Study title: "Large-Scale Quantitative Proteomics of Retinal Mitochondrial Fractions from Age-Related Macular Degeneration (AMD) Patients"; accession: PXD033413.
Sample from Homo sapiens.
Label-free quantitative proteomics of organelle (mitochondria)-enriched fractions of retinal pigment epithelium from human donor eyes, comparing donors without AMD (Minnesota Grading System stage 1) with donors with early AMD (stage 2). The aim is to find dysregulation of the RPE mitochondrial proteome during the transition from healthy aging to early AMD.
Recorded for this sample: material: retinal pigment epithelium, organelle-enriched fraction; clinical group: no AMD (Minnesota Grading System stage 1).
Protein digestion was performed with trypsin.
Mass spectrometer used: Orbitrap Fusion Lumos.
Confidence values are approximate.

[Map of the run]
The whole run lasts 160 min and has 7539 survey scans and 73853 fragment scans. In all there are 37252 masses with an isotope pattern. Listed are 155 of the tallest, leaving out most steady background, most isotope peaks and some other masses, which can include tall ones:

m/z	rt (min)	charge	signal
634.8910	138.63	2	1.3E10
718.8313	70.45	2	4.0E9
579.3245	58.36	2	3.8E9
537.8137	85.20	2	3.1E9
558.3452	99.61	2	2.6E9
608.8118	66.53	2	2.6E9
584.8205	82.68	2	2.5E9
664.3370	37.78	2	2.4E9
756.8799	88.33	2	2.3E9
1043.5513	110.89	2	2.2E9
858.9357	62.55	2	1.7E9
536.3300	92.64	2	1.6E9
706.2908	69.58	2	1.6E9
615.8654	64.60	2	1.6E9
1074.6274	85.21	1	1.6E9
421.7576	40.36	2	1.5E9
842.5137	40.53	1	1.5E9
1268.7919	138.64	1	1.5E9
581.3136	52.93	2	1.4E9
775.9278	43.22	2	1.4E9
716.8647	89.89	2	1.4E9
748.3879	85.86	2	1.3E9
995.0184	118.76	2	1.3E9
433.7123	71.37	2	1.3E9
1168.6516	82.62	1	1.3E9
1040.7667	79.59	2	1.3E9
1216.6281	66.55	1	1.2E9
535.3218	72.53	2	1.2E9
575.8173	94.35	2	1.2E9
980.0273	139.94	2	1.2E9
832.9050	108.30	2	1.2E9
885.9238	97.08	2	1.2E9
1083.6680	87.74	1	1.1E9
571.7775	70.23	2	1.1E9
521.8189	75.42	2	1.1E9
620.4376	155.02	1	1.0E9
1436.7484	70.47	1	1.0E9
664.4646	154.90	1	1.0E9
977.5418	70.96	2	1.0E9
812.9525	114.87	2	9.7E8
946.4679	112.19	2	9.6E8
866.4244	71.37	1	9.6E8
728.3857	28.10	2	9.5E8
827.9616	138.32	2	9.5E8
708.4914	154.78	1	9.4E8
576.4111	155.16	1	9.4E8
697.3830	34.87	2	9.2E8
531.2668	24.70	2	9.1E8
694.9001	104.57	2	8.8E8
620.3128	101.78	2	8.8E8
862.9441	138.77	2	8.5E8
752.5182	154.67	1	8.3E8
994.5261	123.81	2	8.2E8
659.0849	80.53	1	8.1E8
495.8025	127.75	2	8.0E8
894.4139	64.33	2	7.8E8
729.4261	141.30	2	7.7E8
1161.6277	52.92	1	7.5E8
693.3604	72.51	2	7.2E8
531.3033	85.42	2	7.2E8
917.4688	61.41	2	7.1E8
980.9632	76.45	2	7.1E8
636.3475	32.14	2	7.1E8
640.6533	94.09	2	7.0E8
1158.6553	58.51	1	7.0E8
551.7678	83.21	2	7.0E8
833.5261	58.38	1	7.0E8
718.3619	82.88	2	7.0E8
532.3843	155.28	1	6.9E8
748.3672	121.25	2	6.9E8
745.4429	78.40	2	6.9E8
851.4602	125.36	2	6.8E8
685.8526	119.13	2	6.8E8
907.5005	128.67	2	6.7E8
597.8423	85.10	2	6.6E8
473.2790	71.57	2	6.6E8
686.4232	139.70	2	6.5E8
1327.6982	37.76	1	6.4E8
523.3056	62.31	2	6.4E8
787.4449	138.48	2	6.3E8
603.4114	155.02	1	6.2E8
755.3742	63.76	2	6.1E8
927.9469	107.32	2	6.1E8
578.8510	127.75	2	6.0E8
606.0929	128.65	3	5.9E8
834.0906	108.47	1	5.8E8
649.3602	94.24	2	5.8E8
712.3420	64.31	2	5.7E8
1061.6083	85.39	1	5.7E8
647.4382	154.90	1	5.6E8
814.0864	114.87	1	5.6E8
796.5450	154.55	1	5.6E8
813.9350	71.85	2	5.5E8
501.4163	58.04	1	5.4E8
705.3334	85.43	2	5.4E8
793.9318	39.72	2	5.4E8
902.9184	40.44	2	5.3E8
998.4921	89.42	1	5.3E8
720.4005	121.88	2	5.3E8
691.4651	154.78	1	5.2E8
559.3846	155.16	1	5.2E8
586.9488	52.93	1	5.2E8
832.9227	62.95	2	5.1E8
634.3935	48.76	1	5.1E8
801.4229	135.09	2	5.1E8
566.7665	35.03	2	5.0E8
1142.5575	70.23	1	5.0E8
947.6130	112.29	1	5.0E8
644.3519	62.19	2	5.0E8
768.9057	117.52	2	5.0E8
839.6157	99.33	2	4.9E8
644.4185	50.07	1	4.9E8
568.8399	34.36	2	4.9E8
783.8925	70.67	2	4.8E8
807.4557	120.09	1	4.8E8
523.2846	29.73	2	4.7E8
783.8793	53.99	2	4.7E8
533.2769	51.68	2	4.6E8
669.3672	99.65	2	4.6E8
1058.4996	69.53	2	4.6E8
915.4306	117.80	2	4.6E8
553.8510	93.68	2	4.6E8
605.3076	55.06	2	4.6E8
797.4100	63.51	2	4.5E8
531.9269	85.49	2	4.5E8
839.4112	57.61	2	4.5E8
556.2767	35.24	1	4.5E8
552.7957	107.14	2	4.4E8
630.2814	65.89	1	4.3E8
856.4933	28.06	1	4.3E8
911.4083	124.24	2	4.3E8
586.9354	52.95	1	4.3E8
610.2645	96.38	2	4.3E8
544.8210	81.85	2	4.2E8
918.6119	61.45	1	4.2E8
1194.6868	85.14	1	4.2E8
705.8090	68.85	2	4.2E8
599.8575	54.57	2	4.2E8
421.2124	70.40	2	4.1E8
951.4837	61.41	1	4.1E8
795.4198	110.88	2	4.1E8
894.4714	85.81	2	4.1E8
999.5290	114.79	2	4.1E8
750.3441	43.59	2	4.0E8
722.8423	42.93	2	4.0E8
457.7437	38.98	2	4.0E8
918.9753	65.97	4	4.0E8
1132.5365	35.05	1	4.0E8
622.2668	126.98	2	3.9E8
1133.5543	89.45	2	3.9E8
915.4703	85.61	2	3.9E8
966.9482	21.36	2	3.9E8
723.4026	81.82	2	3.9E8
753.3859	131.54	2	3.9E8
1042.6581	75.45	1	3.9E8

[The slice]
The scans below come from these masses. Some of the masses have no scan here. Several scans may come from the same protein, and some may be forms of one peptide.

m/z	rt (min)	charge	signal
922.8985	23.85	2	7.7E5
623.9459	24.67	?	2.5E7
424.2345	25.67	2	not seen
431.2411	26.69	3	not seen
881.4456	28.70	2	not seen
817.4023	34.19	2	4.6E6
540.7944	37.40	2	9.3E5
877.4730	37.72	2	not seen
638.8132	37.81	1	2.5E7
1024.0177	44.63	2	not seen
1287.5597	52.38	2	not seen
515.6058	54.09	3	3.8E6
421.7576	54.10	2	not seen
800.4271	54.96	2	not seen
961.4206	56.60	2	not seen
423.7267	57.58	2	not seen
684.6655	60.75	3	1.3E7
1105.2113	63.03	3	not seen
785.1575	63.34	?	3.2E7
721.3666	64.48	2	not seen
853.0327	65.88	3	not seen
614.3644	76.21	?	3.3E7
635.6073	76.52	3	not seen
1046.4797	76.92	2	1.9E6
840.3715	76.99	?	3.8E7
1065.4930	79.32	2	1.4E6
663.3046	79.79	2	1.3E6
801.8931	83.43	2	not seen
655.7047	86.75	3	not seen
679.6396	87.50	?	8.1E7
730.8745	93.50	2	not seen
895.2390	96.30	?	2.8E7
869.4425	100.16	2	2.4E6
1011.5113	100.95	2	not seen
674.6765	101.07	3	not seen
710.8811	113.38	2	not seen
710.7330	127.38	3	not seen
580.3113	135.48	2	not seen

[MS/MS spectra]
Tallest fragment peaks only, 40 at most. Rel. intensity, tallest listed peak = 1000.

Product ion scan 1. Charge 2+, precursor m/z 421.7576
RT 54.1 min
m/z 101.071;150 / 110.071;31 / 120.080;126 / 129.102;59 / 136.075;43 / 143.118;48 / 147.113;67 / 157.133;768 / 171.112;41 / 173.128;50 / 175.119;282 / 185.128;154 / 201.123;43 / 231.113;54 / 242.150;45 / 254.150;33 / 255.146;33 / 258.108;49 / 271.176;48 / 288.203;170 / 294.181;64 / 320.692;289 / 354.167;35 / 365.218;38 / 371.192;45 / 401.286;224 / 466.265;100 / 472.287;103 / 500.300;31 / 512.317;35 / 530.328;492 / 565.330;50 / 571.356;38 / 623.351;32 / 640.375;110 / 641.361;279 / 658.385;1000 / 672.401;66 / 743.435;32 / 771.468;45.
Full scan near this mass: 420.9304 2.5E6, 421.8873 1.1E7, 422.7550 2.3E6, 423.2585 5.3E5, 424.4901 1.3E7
Interpretation: ALQELLR
Est. probability: 0.99
Source protein: MAGUK p55 subfamily member 2 (MPP2, Q14168)
Marked peaks: y1 (175.119), y2 (288.203), y3 (401.286), y4 (530.328), y5 (658.385), y6 (771.468), b2 (185.128), y2-NH3 (271.176), y4-H2O (512.317), y5-H2O (640.375), y5-NH3 (641.361), y5-H2O(2+) (320.692), a2 (157.133), internal LQ (242.150), internal QE (258.108), internal LQE (371.192), imm Q (101.071)

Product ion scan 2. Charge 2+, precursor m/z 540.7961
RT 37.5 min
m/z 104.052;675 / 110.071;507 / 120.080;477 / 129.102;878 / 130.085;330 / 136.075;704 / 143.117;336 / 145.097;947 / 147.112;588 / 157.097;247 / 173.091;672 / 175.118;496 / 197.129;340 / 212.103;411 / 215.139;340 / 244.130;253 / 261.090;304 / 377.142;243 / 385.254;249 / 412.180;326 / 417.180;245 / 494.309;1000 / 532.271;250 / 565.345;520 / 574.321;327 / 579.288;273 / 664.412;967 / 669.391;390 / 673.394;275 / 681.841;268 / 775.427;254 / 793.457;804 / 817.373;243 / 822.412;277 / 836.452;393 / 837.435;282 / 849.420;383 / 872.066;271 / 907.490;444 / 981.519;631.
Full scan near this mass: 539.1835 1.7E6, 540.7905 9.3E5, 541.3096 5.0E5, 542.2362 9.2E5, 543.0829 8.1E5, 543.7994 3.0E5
Interpretation: VGMEVAPHLK
Est. probability: 0.99
Source protein: VPS35 endosomal protein-sorting factor-like (VPS35L, Q7Z3J2)
Marked peaks: y1 (147.112), y4 (494.309), y5 (565.345), y6 (664.412), y7 (793.457), y9 (981.519), b2 (157.097), b4 (417.180), y1-NH3 (130.085), a2 (129.102), internal ME (261.090), imm M (104.052), imm H (110.071)

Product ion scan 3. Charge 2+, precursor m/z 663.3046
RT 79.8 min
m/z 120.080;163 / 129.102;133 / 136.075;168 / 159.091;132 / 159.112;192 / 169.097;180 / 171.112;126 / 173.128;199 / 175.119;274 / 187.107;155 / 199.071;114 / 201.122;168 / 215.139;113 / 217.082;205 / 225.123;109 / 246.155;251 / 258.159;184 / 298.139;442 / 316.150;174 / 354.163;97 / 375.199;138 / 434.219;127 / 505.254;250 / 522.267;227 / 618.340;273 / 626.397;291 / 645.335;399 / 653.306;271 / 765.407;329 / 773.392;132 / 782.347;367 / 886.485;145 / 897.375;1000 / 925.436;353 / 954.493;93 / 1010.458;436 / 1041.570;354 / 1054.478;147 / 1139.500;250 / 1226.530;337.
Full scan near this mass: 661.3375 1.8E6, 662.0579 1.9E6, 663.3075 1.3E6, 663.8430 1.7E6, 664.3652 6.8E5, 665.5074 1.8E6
Interpretation: VSEIDEMFEAR
Est. probability: 0.99
Source protein: Cholesterol transporter ABCA5 (ABCA5, Q8WWZ7)
Marked peaks: y1 (175.119), y2 (246.155), y3 (375.199), y4 (522.267), y5 (653.306), y6 (782.347), y7 (897.375), y8 (1010.458), y9 (1139.500), y10 (1226.530), b2 (187.107), b3 (316.150), b2-H2O (169.097), b3-H2O (298.139), a2 (159.112), internal SE-H2O (199.071), internal SE (217.082), imm F (120.080)
Further peaks fit a co-eluting peptide: LGTEC[+57.0215]FLAQMR (2+, m/z 663.32): b2 (171.112), y3 (434.219), y4 (505.254), y5 (618.340), y6 (765.407), y7 (925.436), y8 (1054.478)

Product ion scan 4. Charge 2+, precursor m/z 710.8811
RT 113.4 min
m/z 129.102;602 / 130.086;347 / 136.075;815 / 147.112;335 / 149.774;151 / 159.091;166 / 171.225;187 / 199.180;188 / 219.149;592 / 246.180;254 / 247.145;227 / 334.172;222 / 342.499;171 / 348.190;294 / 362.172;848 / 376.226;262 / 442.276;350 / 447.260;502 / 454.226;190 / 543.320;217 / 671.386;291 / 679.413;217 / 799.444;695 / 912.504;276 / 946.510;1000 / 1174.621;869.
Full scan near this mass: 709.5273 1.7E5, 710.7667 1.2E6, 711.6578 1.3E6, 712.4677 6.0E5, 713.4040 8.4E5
Interpretation: FVDIFQQTPLGR
Est. probability: 0.99
Source protein: E3 ubiquitin-protein ligase RNF213 (RNF213, Q63HN8)
Marked peaks: y4 (442.276), y5 (543.320), y6 (671.386), y7 (799.444), y8 (946.510), y10 (1174.621), b2 (247.145), b3 (362.172), a2 (219.149), a3 (334.172)

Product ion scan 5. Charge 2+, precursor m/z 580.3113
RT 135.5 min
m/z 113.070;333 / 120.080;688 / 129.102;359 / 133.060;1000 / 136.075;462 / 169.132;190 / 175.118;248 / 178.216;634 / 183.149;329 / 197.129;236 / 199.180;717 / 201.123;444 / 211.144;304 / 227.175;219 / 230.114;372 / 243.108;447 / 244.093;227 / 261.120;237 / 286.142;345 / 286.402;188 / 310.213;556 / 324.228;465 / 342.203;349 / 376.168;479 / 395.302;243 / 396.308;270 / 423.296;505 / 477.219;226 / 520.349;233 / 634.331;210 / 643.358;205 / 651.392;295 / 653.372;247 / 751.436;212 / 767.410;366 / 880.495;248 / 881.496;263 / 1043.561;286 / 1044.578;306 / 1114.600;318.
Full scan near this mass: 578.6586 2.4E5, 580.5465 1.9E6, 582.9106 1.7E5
Interpretation: VPIIPMFTQN
Est. probability: 0.99
Source protein: DGAT1/2-independent enzyme synthesizing storage lipids (TMEM68, Q96MH6)
Marked peaks: y1 (133.060), y2 (261.120), b2 (197.129), b3 (310.213), b4 (423.296), b5 (520.349), b6 (651.392), y2-H2O (243.108), y2-NH3 (244.093), b8-H2O (881.496), a2 (169.132), a4 (395.302), internal PII (324.228), internal PMF (376.168), internal PMFT (477.219), imm F (120.080)

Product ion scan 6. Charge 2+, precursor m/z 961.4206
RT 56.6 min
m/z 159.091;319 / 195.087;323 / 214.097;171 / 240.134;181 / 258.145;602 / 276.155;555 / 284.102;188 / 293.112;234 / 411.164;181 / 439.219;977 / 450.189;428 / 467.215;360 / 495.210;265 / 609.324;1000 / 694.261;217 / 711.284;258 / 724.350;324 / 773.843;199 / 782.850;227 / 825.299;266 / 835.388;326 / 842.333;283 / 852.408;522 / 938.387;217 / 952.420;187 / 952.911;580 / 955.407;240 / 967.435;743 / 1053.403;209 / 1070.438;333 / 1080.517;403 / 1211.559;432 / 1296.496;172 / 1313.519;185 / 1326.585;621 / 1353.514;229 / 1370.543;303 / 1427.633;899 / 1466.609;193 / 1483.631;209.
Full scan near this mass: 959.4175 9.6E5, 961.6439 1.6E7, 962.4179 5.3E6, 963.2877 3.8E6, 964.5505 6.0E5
Interpretation: WNGHTDMIDQDGLYEK
Est. probability: 0.99
Source protein: Prenylcysteine oxidase 1 (PCYOX1, Q9UHG3)
Marked peaks: y2 (276.155), y3 (439.219), y5 (609.324), y6 (724.350), y7 (852.408), y8 (967.435), y9 (1080.517), y10 (1211.559), y11 (1326.585), y12 (1427.633), y13(2+) (782.850), b4 (495.210), b6 (711.284), b8 (955.407), b9 (1070.438), b11 (1313.519), b12 (1370.543), b13 (1483.631), y2-H2O (258.145), y7-NH3 (835.388), y13-H2O(2+) (773.843), b2-NH3 (284.102), b6-NH3 (694.261), b7-NH3 (825.299), b8-NH3 (938.387), b9-NH3 (1053.403), b11-NH3 (1296.496), b12-NH3 (1353.514), b13-NH3 (1466.609), a4 (467.215), precursor-H2O(2+) (952.420), precursor-NH3(2+) (952.911), internal GH (195.087), internal YE (293.112), internal GHTD (411.164), imm W (159.091)

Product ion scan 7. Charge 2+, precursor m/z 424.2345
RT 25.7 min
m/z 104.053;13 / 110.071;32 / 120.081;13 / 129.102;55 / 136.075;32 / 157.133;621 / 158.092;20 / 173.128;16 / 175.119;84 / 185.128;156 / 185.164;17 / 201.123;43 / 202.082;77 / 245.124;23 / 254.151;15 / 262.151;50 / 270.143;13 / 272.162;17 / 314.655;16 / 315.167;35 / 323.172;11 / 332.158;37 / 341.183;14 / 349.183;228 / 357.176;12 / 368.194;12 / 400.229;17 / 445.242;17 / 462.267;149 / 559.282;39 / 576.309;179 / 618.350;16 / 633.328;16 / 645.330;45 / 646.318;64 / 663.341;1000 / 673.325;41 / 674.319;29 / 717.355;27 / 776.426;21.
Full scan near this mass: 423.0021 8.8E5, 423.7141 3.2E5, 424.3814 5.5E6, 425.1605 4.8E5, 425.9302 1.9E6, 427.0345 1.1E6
Interpretation: ALSNLSSR
Est. probability: 0.99
Source protein: Phosphatidate cytidylyltransferase 2 (CDS2, O95674)
Marked peaks: y1 (175.119), y2 (262.151), y3 (349.183), y4 (462.267), y5 (576.309), y6 (663.341), y7 (776.426), b2 (185.128), b3 (272.162), y1-NH3 (158.092), y2-NH3 (245.124), y3-NH3 (332.158), y4-NH3 (445.242), y5-NH3 (559.282), y6-H2O (645.330), y6-NH3 (646.318), y6-H2O(2+) (323.172), b3-H2O (254.151), b4-H2O (368.194), a2 (157.133), internal LS-CO (173.128), internal LS (201.123), internal SN (202.082), internal LSN (315.167)

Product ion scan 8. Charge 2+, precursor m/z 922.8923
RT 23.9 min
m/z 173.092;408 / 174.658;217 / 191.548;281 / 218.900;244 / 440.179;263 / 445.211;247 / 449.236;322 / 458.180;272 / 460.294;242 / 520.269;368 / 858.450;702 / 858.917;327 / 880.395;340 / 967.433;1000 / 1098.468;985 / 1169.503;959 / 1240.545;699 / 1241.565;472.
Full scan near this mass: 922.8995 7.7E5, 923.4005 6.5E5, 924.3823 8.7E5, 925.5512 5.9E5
Interpretation: TAEDSTAAMSSDSAAGSSAK
Est. probability: 0.90
Source protein: RNA-binding protein 47 (RBM47, A0AV96)
Marked peaks: y5 (449.236), y6 (520.269), y10 (880.395), y11 (967.433), y12 (1098.468), y13 (1169.503), y14 (1240.545), b2 (173.092)

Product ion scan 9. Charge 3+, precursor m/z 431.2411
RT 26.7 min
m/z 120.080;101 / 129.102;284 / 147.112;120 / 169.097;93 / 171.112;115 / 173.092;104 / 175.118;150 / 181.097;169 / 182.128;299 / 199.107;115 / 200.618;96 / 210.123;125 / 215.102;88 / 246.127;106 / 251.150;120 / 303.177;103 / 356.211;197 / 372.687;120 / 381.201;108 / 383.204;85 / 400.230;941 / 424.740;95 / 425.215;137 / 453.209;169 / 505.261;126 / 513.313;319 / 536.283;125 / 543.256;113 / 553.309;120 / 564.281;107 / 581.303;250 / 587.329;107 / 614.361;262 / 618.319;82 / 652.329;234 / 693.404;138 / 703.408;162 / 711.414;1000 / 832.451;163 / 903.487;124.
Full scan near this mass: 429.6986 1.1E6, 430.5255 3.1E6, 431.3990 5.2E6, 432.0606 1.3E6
Interpretation: KSDLHPTLPAGR
Est. probability: 0.99
Source protein: Cell cycle control protein 50A (TMEM30A, Q9NV96)
Marked peaks: y1 (175.118), y3 (303.177), y4 (400.230), y4(2+) (200.618), y5 (513.313), y6 (614.361), y7 (711.414), y7(2+) (356.211), y8(2+) (424.740), b5 (581.303), y4-NH3 (383.204), y7-H2O (693.404), b2-NH3 (199.107), b5-NH3 (564.281), b7-H2O(2+) (381.201), a5 (553.309), internal PA (169.097), internal LH (251.150), internal SDLH (453.209)

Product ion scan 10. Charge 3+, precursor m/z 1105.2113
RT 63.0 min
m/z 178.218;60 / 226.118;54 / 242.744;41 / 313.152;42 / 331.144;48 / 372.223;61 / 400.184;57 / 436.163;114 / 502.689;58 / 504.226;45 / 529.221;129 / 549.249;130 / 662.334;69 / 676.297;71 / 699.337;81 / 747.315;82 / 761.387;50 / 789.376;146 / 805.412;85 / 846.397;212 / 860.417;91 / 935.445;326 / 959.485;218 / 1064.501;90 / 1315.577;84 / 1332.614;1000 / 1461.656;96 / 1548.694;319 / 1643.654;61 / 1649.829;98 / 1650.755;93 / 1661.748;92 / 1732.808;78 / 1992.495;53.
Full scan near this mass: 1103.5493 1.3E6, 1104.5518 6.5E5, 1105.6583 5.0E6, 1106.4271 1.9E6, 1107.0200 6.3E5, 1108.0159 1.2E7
Interpretation: GIC[+57.0215]SSDILVQDRVQGYFASFAKAYETVC[+57.0215]K picked at isotope +1
Est. probability: 0.60
Alternatives: other (confidence 0.40)
Source protein: E3 ubiquitin-protein ligase RNF213 (RNF213, Q63HN8), if the peptide is right
Marked peaks: y6(2+) (400.184), y13(2+) (761.387), y16(2+) (935.445), b3 (331.144), b8 (846.397)

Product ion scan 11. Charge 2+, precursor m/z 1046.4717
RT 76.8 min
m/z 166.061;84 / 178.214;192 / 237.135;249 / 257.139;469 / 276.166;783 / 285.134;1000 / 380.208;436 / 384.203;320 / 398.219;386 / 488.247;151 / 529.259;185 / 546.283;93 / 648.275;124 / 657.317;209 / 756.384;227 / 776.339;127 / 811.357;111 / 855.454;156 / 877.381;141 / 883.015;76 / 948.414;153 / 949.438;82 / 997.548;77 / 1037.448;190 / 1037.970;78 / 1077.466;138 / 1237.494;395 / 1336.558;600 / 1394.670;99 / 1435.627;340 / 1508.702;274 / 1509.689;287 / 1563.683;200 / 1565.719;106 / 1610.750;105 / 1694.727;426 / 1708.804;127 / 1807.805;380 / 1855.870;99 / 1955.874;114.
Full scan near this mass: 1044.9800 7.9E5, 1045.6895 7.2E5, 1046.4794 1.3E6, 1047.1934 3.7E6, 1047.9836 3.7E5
Interpretation: HFIMQVVC[+57.0215]EATQC[+57.0215]PDTR
Est. probability: 0.99
Source protein: Importin subunit beta-1 (KPNB1, Q14974)
Marked peaks: y2 (276.166), y4 (488.247), y5 (648.275), y6 (776.339), y7 (877.381), y8 (948.414), y9 (1077.466), y10 (1237.494), y11 (1336.558), y12 (1435.627), y13 (1563.683), y14 (1694.727), y15 (1807.805), b2 (285.134), b3 (398.219), b4 (529.259), b5 (657.317), b6 (756.384), b7 (855.454), b3-H2O (380.208), a2 (257.139)

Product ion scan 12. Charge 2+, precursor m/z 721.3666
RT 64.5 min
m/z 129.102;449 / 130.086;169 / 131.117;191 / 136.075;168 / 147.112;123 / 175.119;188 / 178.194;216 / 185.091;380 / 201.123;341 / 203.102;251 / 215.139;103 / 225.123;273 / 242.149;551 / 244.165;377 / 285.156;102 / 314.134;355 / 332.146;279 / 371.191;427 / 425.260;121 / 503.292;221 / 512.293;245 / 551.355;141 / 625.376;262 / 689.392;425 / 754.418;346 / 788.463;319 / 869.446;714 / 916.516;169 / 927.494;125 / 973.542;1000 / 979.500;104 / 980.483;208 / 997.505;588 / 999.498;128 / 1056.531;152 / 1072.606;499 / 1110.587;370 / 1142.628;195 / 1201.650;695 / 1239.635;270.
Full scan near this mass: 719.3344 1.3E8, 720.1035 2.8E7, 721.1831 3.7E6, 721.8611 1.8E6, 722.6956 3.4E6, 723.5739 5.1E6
Interpretation: TTELQDELSHLR
Est. probability: 0.99
Source protein: Mitochondrial fission regulator 1-like (MTFR1L, Q9H019)
Marked peaks: y1 (175.119), y3 (425.260), y4 (512.293), y5 (625.376), y6 (754.418), y7 (869.446), y8 (997.505), y9 (1110.587), y10 (1239.635), b2 (203.102), b3 (332.146), y8-H2O (979.500), y8-NH3 (980.483), b2-H2O (185.091), b3-H2O (314.134), internal ELQ (371.191)

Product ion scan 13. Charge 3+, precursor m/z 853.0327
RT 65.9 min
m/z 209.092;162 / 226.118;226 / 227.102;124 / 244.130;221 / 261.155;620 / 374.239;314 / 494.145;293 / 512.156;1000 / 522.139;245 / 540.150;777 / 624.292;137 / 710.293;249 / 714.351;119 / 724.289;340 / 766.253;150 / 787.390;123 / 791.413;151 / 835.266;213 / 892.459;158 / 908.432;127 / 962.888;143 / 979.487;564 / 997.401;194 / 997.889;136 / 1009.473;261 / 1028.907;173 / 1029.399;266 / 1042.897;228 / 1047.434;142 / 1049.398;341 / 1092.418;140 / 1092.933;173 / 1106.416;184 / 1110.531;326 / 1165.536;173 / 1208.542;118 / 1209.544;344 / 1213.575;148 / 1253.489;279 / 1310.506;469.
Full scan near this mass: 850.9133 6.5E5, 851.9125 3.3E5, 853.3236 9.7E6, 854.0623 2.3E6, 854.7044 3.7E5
Interpretation: C[+39.9949]GDSHPESPVGFGHMSTTGC[+57.0215]VLNK
Est. probability: 0.70
Alternatives: other (confidence 0.30)
Source protein: Choline/ethanolaminephosphotransferase 1 (CEPT1, Q9Y6K0), if the peptide is right
Marked peaks: y2 (261.155), y3 (374.239), y7 (791.413), y8 (892.459), y9 (979.487), y10 (1110.531), y11(2+) (624.292), y19(2+) (1009.473), b5 (540.150), b7 (766.253), b10 (1049.398), b11 (1106.416), b12 (1253.489), b13 (1310.506), b14(2+) (724.289), b19(2+) (962.888), b20(2+) (1042.897), b21(2+) (1092.418), y2-NH3 (244.130), b5-H2O (522.139), b8-H2O (835.266), a5 (512.156), internal PE-H2O (209.092), internal PE (227.102)

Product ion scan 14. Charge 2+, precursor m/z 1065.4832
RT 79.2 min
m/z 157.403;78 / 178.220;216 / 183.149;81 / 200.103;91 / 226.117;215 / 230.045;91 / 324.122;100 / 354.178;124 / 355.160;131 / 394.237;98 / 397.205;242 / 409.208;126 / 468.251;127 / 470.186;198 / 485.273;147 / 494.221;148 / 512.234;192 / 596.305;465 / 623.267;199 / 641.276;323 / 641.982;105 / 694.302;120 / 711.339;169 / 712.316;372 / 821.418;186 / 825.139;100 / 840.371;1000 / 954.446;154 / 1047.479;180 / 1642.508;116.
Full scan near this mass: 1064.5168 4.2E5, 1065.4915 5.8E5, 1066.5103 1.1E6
Interpretation: not identified

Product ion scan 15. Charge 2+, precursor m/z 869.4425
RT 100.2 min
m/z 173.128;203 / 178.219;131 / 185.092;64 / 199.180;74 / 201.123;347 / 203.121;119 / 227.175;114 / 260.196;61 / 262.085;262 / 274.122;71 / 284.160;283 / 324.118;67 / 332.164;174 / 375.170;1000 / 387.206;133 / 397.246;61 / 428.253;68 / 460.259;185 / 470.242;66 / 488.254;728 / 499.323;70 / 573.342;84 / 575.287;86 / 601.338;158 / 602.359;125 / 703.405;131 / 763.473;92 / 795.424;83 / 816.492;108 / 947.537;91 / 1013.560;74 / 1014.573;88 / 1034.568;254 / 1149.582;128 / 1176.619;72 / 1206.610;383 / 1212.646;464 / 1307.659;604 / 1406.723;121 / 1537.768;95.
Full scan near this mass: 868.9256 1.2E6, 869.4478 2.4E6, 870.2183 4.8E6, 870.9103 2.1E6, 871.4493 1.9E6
Interpretation: TVMVTGDSMLTAVSVAR
Est. probability: 0.99
Source protein: Polyamine-transporting ATPase 13A3 (ATP13A3, Q9H7F0)
Marked peaks: y6 (602.359), y7 (703.405), y8 (816.492), y9 (947.537), y10 (1034.568), y11 (1149.582), y12 (1206.610), y13 (1307.659), y14 (1406.723), y15 (1537.768), b2 (201.123), b3 (332.164), a2 (173.128)

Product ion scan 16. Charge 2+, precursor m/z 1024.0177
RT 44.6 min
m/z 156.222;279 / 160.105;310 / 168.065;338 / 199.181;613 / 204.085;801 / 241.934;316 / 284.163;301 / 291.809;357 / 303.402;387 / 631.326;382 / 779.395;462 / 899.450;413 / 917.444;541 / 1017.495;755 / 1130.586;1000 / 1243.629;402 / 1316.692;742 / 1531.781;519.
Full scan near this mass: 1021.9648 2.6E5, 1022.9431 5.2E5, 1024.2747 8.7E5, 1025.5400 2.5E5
Interpretation: LIDSSGSASVLTHSSSGNSLK
Est. probability: 0.90
Source protein: Oxysterol-binding protein-related protein 9 (OSBPL9, Q96SU4)
Marked peaks: y8 (779.395), y10 (1017.495), y11 (1130.586), y13 (1316.692), y16 (1531.781), b10-H2O (899.450), a2 (199.181)

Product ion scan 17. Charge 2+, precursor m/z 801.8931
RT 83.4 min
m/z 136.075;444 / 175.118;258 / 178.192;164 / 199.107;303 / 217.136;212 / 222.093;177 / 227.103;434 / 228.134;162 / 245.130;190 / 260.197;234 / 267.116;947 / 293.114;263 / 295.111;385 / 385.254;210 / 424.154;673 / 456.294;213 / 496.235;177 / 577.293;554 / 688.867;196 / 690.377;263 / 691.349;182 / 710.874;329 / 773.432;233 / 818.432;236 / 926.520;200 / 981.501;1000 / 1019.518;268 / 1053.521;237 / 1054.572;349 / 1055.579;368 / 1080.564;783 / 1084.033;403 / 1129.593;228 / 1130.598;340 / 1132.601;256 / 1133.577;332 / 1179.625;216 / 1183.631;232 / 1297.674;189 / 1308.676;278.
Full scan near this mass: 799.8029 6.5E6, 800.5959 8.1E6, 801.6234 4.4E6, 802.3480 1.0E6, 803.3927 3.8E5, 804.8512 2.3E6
Interpretation: MYEVVYQIGTE[+14.0157]TR
Est. probability: 0.85
Alternatives: other (confidence 0.15)
Source protein: Prenylcysteine oxidase 1 (PCYOX1, Q9UHG3)
Marked peaks: y1 (175.118), y5 (577.293), y6 (690.377), y7 (818.432), y8 (981.501), y9 (1080.564), y10 (1179.625), y11 (1308.676), b2 (295.111), b3 (424.154), a2 (267.116), internal YE (293.114), imm Y (136.075)

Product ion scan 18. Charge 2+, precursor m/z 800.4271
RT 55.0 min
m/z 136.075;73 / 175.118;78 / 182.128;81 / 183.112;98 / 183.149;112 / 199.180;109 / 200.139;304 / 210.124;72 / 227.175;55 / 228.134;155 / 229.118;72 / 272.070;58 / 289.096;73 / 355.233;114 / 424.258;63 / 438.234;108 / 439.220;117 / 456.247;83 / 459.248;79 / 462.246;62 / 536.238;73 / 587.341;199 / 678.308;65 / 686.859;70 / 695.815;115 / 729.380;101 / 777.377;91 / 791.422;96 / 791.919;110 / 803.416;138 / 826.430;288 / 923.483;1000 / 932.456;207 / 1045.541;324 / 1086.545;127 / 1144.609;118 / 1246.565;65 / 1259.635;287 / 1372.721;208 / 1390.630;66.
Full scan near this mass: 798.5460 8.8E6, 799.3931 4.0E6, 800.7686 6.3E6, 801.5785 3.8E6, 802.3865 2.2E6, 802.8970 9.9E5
Interpretation: QVIDVLETDKHFR
Est. probability: 0.99
Source protein: Nucleobindin-2 (NUCB2, P80303)
Marked peaks: y1 (175.118), y3 (459.248), y4 (587.341), y6 (803.416), y7 (932.456), y8 (1045.541), y9 (1144.609), y10 (1259.635), y11 (1372.721), y11(2+) (686.859), b2 (228.134), b4 (456.247), b2-H2O (210.124), b4-H2O (438.234), b4-NH3 (439.220), a2 (200.139), precursor-H2O(2+) (791.422), precursor-NH3(2+) (791.919), internal ID (229.118)
Further peaks fit a co-eluting peptide: LLQC[+57.0215]YPPPEDAAVK (2+, m/z 800.90): b2 (227.175), b3 (355.233), y7 (729.380), y8 (826.430), y9 (923.483), y10 (1086.545)

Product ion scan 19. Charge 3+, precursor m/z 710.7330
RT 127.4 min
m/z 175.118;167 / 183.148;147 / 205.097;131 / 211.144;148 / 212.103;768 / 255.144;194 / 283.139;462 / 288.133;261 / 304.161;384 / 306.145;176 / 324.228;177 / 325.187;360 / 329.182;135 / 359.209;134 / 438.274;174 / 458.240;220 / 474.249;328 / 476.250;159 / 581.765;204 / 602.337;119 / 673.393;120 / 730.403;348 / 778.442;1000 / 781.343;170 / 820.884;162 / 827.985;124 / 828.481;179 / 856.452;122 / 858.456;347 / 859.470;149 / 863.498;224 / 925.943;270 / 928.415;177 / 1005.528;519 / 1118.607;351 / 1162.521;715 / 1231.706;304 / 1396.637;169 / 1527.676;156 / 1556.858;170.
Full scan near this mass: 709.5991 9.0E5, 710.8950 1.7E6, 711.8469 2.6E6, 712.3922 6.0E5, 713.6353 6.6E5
Interpretation: FGTVAVPNILLFQGAKPMAR
Est. probability: 0.99
Source protein: Thioredoxin domain-containing protein 15 (TXNDC15, Q96J42)
Marked peaks: y1 (175.118), y4 (474.249), y5 (602.337), y6 (673.393), y7 (730.403), y8 (858.456), y9 (1005.528), y10 (1118.607), y11 (1231.706), y14(2+) (778.442), y15(2+) (827.985), y16(2+) (863.498), b2 (205.097), b3 (306.145), b5 (476.250), b3-H2O (288.133), b5-H2O (458.240), internal PN (212.103), internal PNI (325.187), internal GTVA (329.182), internal PNIL (438.274), y15(2+) iso1 (828.481)

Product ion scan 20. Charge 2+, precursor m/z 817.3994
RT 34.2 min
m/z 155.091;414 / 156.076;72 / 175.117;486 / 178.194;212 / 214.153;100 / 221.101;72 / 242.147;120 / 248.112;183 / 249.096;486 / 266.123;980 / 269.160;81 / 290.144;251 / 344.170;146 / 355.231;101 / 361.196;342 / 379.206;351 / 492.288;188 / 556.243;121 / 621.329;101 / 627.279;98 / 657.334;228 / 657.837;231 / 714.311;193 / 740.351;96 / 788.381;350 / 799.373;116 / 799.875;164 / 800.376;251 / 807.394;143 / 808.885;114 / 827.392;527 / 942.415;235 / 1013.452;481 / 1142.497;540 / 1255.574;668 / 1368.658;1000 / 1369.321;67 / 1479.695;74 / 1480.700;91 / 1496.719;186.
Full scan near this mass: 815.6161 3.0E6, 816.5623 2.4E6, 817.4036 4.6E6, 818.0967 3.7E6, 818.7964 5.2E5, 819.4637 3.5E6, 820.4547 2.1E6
Interpretation: HQLLEADISAHEDR
Est. probability: 0.99
Source protein: Spectrin alpha chain, non-erythrocytic 1 (SPTAN1, Q13813)
Marked peaks: y1 (175.117), y2 (290.144), y4 (556.243), y5 (627.279), y6 (714.311), y7 (827.392), y8 (942.415), y9 (1013.452), y10 (1142.497), y11 (1255.574), y12 (1368.658), y13 (1496.719), b2 (266.123), b3 (379.206), b4 (492.288), b5 (621.329), b7 (807.394), y13-NH3 (1479.695), y13-NH3(2+) (740.351), b2-H2O (248.112), b2-NH3 (249.096), b3-H2O (361.196), precursor-NH3(2+) (808.885), internal QL-CO (214.153), internal QL (242.147), internal QLL (355.231), y13-NH3 iso1 (1480.700)

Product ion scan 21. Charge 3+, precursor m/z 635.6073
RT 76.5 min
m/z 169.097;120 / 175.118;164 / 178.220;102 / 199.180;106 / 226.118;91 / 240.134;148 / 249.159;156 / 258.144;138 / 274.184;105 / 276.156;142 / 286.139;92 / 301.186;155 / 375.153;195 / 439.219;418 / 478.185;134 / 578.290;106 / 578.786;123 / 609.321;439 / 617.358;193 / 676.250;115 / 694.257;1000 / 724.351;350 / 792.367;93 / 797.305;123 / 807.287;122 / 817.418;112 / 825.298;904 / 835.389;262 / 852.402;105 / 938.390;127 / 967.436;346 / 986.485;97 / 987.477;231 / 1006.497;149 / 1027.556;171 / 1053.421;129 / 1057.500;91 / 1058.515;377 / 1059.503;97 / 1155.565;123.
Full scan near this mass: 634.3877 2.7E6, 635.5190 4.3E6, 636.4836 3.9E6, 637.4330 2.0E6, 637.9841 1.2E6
Compared with scan 6, the neutral mass is about 17.03 Da lighter. The peaks in common include scan 6's y2, y3, y5, y6, y7 and y8. Moved by the same mass: scan 6's b4 to 478.185, b6 to 694.257, b8 to 938.390.
Interpretation: WN[-17.0265]GHTDMIDQDGLYEK
Est. probability: 0.65
Alternatives: other (confidence 0.35)
Source protein: Prenylcysteine oxidase 1 (PCYOX1, Q9UHG3), if the peptide is right
Marked peaks: y2 (276.156), y3 (439.219), y5 (609.321), y6 (724.351), y7 (852.402), y8 (967.436), b4 (478.185), b6 (694.257), b7 (825.298), b8 (938.390), y2-H2O (258.144), y7-NH3 (835.389), b6-H2O (676.250), b7-H2O (807.287), a7 (797.305), internal DGL (286.139)

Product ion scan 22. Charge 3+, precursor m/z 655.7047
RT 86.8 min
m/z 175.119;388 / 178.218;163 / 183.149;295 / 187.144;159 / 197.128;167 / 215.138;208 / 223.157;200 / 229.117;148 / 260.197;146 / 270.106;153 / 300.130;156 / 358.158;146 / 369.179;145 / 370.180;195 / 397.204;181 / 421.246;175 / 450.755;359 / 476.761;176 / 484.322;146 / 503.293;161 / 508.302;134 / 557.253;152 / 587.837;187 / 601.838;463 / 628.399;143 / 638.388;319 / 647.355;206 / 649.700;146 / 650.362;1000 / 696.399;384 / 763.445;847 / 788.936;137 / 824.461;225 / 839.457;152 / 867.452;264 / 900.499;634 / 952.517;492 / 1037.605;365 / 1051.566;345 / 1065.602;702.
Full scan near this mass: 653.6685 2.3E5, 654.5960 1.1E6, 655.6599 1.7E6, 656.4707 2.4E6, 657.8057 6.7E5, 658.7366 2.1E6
Interpretation: LTLRPDQQLHIFNTLR
Est. probability: 0.99
Source protein: Phosphatidate cytidylyltransferase 2 (CDS2, O95674)
Marked peaks: y1 (175.119), y4 (503.293), y5 (650.362), y6 (763.445), y7 (900.499), y7(2+) (450.755), b2 (215.138), b4 (484.322), b6 (696.399), b7 (824.461), b8 (952.517), b8(2+) (476.761), b9 (1065.602), b10(2+) (601.838), b13(2+) (788.936), b14(2+) (839.457), b2-H2O (197.128), a2 (187.144), a9 (1037.605), precursor-H2O(3+) (649.700)

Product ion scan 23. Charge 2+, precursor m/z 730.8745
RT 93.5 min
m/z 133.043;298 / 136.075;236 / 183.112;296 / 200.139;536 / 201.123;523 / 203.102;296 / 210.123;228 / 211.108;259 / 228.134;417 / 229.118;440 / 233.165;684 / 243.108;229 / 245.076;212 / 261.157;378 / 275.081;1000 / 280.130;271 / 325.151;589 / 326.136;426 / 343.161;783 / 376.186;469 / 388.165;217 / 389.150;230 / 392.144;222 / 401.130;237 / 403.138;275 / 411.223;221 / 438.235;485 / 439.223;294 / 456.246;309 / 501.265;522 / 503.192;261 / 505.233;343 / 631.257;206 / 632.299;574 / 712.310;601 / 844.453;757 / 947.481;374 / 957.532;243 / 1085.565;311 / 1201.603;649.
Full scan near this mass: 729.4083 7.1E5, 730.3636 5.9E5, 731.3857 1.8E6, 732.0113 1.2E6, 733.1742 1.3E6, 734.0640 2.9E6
Interpretation: EVFPTAALMPGAEK
Est. probability: 0.90
Source protein: Pseudouridine-5'-phosphatase (PUDP, Q08623)
Marked peaks: y5 (501.265), y11 (1085.565), b2 (229.118), b3 (376.186), b2-H2O (211.108), a2 (201.123)

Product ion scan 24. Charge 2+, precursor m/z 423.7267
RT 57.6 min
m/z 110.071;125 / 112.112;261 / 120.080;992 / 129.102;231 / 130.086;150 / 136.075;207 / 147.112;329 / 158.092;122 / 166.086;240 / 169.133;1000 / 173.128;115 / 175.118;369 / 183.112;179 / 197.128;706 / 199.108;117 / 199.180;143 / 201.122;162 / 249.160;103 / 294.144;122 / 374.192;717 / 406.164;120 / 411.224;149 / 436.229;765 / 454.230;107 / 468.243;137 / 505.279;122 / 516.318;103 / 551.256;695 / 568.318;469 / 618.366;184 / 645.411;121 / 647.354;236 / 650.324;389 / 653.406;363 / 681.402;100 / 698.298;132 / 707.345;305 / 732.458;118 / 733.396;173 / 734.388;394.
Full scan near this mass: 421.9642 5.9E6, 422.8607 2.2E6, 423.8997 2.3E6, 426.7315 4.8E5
Interpretation: unknown

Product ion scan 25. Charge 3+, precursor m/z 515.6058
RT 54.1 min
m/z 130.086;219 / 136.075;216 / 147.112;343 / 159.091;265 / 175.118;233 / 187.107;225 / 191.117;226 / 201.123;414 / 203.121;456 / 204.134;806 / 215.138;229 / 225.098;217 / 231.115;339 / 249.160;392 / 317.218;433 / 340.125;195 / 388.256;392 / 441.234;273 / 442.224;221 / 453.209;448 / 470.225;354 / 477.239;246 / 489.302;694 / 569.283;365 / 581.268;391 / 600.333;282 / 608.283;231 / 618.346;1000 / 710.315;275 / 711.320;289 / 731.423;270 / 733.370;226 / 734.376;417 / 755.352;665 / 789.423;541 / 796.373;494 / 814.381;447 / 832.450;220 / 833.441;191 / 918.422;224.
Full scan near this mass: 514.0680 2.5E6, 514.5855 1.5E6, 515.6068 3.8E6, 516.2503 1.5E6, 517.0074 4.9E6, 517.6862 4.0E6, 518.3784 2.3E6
Interpretation: FANHVSGTLETALGK
Est. probability: 0.99
Source protein: Gasdermin-E (GSDME, O60443)
Marked peaks: y1 (147.112), y2 (204.134), y3 (317.218), y4 (388.256), y5 (489.302), y6 (618.346), y7 (731.423), b5 (569.283), b8 (814.381), y1-NH3 (130.086), y2-NH3 (187.107), y6-H2O (600.333), b8-H2O (796.373), a2 (191.117), internal TL (215.138)

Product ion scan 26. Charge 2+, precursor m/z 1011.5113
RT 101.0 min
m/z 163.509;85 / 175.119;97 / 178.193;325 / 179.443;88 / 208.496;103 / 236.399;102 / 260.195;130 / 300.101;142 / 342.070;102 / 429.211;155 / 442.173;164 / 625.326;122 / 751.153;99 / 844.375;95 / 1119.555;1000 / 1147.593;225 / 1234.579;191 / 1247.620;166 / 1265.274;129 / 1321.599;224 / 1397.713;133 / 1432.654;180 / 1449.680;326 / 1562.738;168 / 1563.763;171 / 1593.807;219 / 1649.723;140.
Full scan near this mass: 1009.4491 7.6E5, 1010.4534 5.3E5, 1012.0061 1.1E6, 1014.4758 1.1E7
Interpretation: KGENPVSYAGMLGTEDLLK
Est. probability: 0.90
Source protein: Thioredoxin domain-containing protein 16 (TXNDC16, Q9P2K2)
Marked peaks: y2 (260.195), y11 (1147.593), y13 (1397.713), y15 (1593.807), b4 (429.211), b6 (625.326), b12 (1247.620), b16 (1649.723)

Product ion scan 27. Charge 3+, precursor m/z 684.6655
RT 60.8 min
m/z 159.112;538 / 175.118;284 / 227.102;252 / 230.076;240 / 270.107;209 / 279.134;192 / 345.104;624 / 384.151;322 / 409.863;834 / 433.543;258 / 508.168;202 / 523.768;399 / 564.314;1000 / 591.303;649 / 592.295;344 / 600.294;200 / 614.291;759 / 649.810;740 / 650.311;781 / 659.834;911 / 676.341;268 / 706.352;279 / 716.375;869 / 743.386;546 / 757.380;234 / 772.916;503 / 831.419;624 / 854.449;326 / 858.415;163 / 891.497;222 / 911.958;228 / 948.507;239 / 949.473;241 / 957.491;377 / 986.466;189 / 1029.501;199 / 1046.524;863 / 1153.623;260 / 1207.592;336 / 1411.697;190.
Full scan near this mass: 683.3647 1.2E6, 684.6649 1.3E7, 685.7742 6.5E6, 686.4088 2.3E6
Interpretation: DNDYLLHGHRPPMPSFR
Est. probability: 0.99
Source protein: Adiponectin receptor protein 1 (ADIPOR1, Q96A54)
Marked peaks: y1 (175.118), y7 (831.419), y10(2+) (591.303), y11(2+) (659.834), y12(2+) (716.375), y13(2+) (772.916), y14(2+) (854.449), y15(2+) (911.958), b2 (230.076), b3 (345.104), b4 (508.168)

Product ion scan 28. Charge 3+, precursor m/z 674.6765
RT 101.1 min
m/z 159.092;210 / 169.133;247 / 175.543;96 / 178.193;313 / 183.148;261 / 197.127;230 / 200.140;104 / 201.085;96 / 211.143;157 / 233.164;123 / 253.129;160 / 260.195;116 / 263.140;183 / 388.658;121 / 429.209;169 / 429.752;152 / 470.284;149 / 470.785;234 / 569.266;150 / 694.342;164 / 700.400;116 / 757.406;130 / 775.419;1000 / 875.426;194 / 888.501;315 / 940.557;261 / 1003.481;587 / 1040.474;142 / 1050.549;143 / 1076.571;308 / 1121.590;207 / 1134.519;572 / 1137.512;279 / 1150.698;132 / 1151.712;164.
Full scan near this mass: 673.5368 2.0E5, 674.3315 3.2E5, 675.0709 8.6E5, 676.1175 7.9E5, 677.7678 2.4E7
Interpretation: KGENPVSYAGMLGTEDLLK
Est. probability: 0.90
Source protein: Thioredoxin domain-containing protein 16 (TXNDC16, Q9P2K2)
Marked peaks: y2 (260.195), y7 (775.419), y8 (888.501), y10 (1076.571), b4 (429.209), b8 (875.426), b10 (1003.481), b11 (1134.519), y7-H2O (757.406), b7-H2O (694.342), internal PV-CO (169.133), internal PV (197.127)

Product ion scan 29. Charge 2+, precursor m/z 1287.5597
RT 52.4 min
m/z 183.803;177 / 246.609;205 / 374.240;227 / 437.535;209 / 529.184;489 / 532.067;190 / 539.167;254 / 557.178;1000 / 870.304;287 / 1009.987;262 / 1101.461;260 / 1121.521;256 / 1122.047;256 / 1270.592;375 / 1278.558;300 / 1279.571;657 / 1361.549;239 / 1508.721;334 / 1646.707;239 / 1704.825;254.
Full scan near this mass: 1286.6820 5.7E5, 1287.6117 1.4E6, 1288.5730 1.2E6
Interpretation: C[+57.0215]GDSHPESPVGFGHMSTTGC[+57.0215]VLNK
Est. probability: 0.60
Alternatives: other (confidence 0.40)
Source protein: Choline/ethanolaminephosphotransferase 1 (CEPT1, Q9Y6K0), if the peptide is right
Marked peaks: y3 (374.240), y16 (1704.825), y21(2+) (1121.521), b5 (557.178), b8 (870.304), b5-H2O (539.167), a5 (529.184), precursor-H2O(2+) (1278.558)

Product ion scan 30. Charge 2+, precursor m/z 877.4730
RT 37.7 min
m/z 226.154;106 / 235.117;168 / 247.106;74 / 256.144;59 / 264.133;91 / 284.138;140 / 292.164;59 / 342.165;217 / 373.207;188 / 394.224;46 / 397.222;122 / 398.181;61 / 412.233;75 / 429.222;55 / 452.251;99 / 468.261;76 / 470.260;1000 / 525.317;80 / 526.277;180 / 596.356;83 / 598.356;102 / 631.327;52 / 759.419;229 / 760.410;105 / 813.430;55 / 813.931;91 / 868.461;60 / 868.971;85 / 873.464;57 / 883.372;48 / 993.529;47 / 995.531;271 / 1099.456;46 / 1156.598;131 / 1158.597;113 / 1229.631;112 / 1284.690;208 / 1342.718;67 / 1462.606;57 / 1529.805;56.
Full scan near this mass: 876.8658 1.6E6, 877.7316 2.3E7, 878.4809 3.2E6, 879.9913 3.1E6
Interpretation: KPWLAYPHYKPPEK
Est. probability: 0.99
Source protein: Prenylcysteine oxidase 1 (PCYOX1, Q9UHG3)
Marked peaks: y3 (373.207), y4 (470.260), y5 (598.356), y8 (995.531), y9 (1158.597), y10 (1229.631), y11 (1342.718), y13(2+) (813.430), b2 (226.154), b3 (412.233), b4 (525.317), b5 (596.356), b6 (759.419), b8 (993.529), b9 (1156.598), b10 (1284.690), y4-H2O (452.251), b3-H2O (394.224), precursor-H2O(2+) (868.461), precursor-NH3(2+) (868.971), internal PH (235.117), internal PW-CO (256.144), internal PW (284.138), internal YK (292.164), internal PWL (397.222), internal YPH (398.181), internal HYK (429.222), internal PWLA (468.261), internal PHYK (526.277), internal PWLAY (631.327), y13(2+) iso1 (813.931)

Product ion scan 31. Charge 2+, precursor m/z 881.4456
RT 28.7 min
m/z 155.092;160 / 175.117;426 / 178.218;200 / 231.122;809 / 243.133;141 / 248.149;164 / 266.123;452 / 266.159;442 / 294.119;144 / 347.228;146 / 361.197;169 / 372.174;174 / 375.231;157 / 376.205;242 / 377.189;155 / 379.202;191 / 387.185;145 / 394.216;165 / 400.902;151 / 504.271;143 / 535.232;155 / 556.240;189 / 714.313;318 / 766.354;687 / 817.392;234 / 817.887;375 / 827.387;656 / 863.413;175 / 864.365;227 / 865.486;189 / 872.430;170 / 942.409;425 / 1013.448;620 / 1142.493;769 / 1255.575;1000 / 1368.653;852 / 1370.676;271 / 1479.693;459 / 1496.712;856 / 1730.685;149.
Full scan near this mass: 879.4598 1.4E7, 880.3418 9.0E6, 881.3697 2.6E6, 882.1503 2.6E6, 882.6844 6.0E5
Against scan 20, this peptide measures about 128.09 Da heavier. The peaks in common include scan 20's y6, y7, y8, y9, y10, y11, y12 and y13. Moved by the same mass: that scan's b2 to 394.216 (b3 here).
Interpretation: KHQLLEADISAHEDR
Est. probability: 0.99
Source protein: Spectrin alpha chain, non-erythrocytic 1 (SPTAN1, Q13813)
Marked peaks: y1 (175.117), y4 (556.240), y6 (714.313), y7 (827.387), y8 (942.409), y9 (1013.448), y10 (1142.493), y11 (1255.575), y12 (1368.653), y13 (1496.712), y14(2+) (817.392), b2 (266.159), b3 (394.216), y13-NH3 (1479.693), b2-H2O (248.149), b3-H2O (376.205), b3-NH3 (377.189), precursor-H2O(2+) (872.430), internal LE (243.133), internal HQ (266.123), internal HQL (379.202), internal ADIS (387.185), y14(2+) iso1 (817.887)

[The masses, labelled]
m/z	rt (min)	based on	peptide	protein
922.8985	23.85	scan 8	TAEDSTAAMSSDSAAGSSAK	RBM47
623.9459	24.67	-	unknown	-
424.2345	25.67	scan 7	ALSNLSSR	CDS2
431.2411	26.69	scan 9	KSDLHPTLPAGR	TMEM30A
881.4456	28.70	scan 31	KHQLLEADISAHEDR	SPTAN1
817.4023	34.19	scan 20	HQLLEADISAHEDR	SPTAN1
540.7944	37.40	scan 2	VGMEVAPHLK	VPS35L
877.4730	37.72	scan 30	KPWLAYPHYKPPEK	PCYOX1
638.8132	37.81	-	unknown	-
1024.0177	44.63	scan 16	LIDSSGSASVLTHSSSGNSLK	OSBPL9
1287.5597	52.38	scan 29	C[+57.0215]GDSHPESPVGFGHMSTTGC[+57.0215]VLNK (uncertain)	CEPT1, if the peptide is right
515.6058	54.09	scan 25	FANHVSGTLETALGK	GSDME
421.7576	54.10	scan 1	ALQELLR	MPP2
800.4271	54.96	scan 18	QVIDVLETDKHFR	NUCB2
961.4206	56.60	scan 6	WNGHTDMIDQDGLYEK	PCYOX1
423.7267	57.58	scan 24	unknown	-
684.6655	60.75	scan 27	DNDYLLHGHRPPMPSFR	ADIPOR1
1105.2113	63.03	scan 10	GIC[+57.0215]SSDILVQDRVQGYFASFAKAYETVC[+57.0215]K picked at isotope +1 (uncertain)	RNF213, if the peptide is right
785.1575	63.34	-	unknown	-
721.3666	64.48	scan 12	TTELQDELSHLR	MTFR1L
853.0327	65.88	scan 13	C[+39.9949]GDSHPESPVGFGHMSTTGC[+57.0215]VLNK (uncertain)	CEPT1, if the peptide is right
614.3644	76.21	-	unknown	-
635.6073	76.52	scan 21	WN[-17.0265]GHTDMIDQDGLYEK (uncertain)	PCYOX1, if the peptide is right
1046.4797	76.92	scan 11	HFIMQVVC[+57.0215]EATQC[+57.0215]PDTR	KPNB1
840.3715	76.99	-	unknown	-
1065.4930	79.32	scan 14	unknown	-
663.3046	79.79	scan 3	VSEIDEMFEAR	ABCA5
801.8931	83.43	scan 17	MYEVVYQIGTE[+14.0157]TR	PCYOX1
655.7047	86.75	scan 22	LTLRPDQQLHIFNTLR	CDS2
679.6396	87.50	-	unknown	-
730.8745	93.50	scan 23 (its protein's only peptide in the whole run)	EVFPTAALMPGAEK	PUDP (rests on one peptide)
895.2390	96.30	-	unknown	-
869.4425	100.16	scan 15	TVMVTGDSMLTAVSVAR	ATP13A3
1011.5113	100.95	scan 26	KGENPVSYAGMLGTEDLLK	TXNDC16
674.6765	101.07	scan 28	KGENPVSYAGMLGTEDLLK	TXNDC16
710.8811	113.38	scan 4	FVDIFQQTPLGR	RNF213
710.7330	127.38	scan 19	FGTVAVPNILLFQGAKPMAR	TXNDC15
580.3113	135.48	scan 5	VPIIPMFTQN	TMEM68

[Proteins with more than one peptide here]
- Scans 6, 17 and 30: 3 peptides of Prenylcysteine oxidase 1 (PCYOX1, Q9UHG3). These scans cover residues 292-304, 431-444 and 485-500 of its 505 residues. Scan 21 may belong here too.
- Scans 7 and 22: 2 peptides of Phosphatidate cytidylyltransferase 2 (CDS2, O95674). These scans cover residues 58-65 and 414-429 of its 445 residues.
- Scans 20 and 31: 2 peptides of Spectrin alpha chain, non-erythrocytic 1 (SPTAN1, Q13813). These scans cover residues 1699-1713 of its 2472 residues.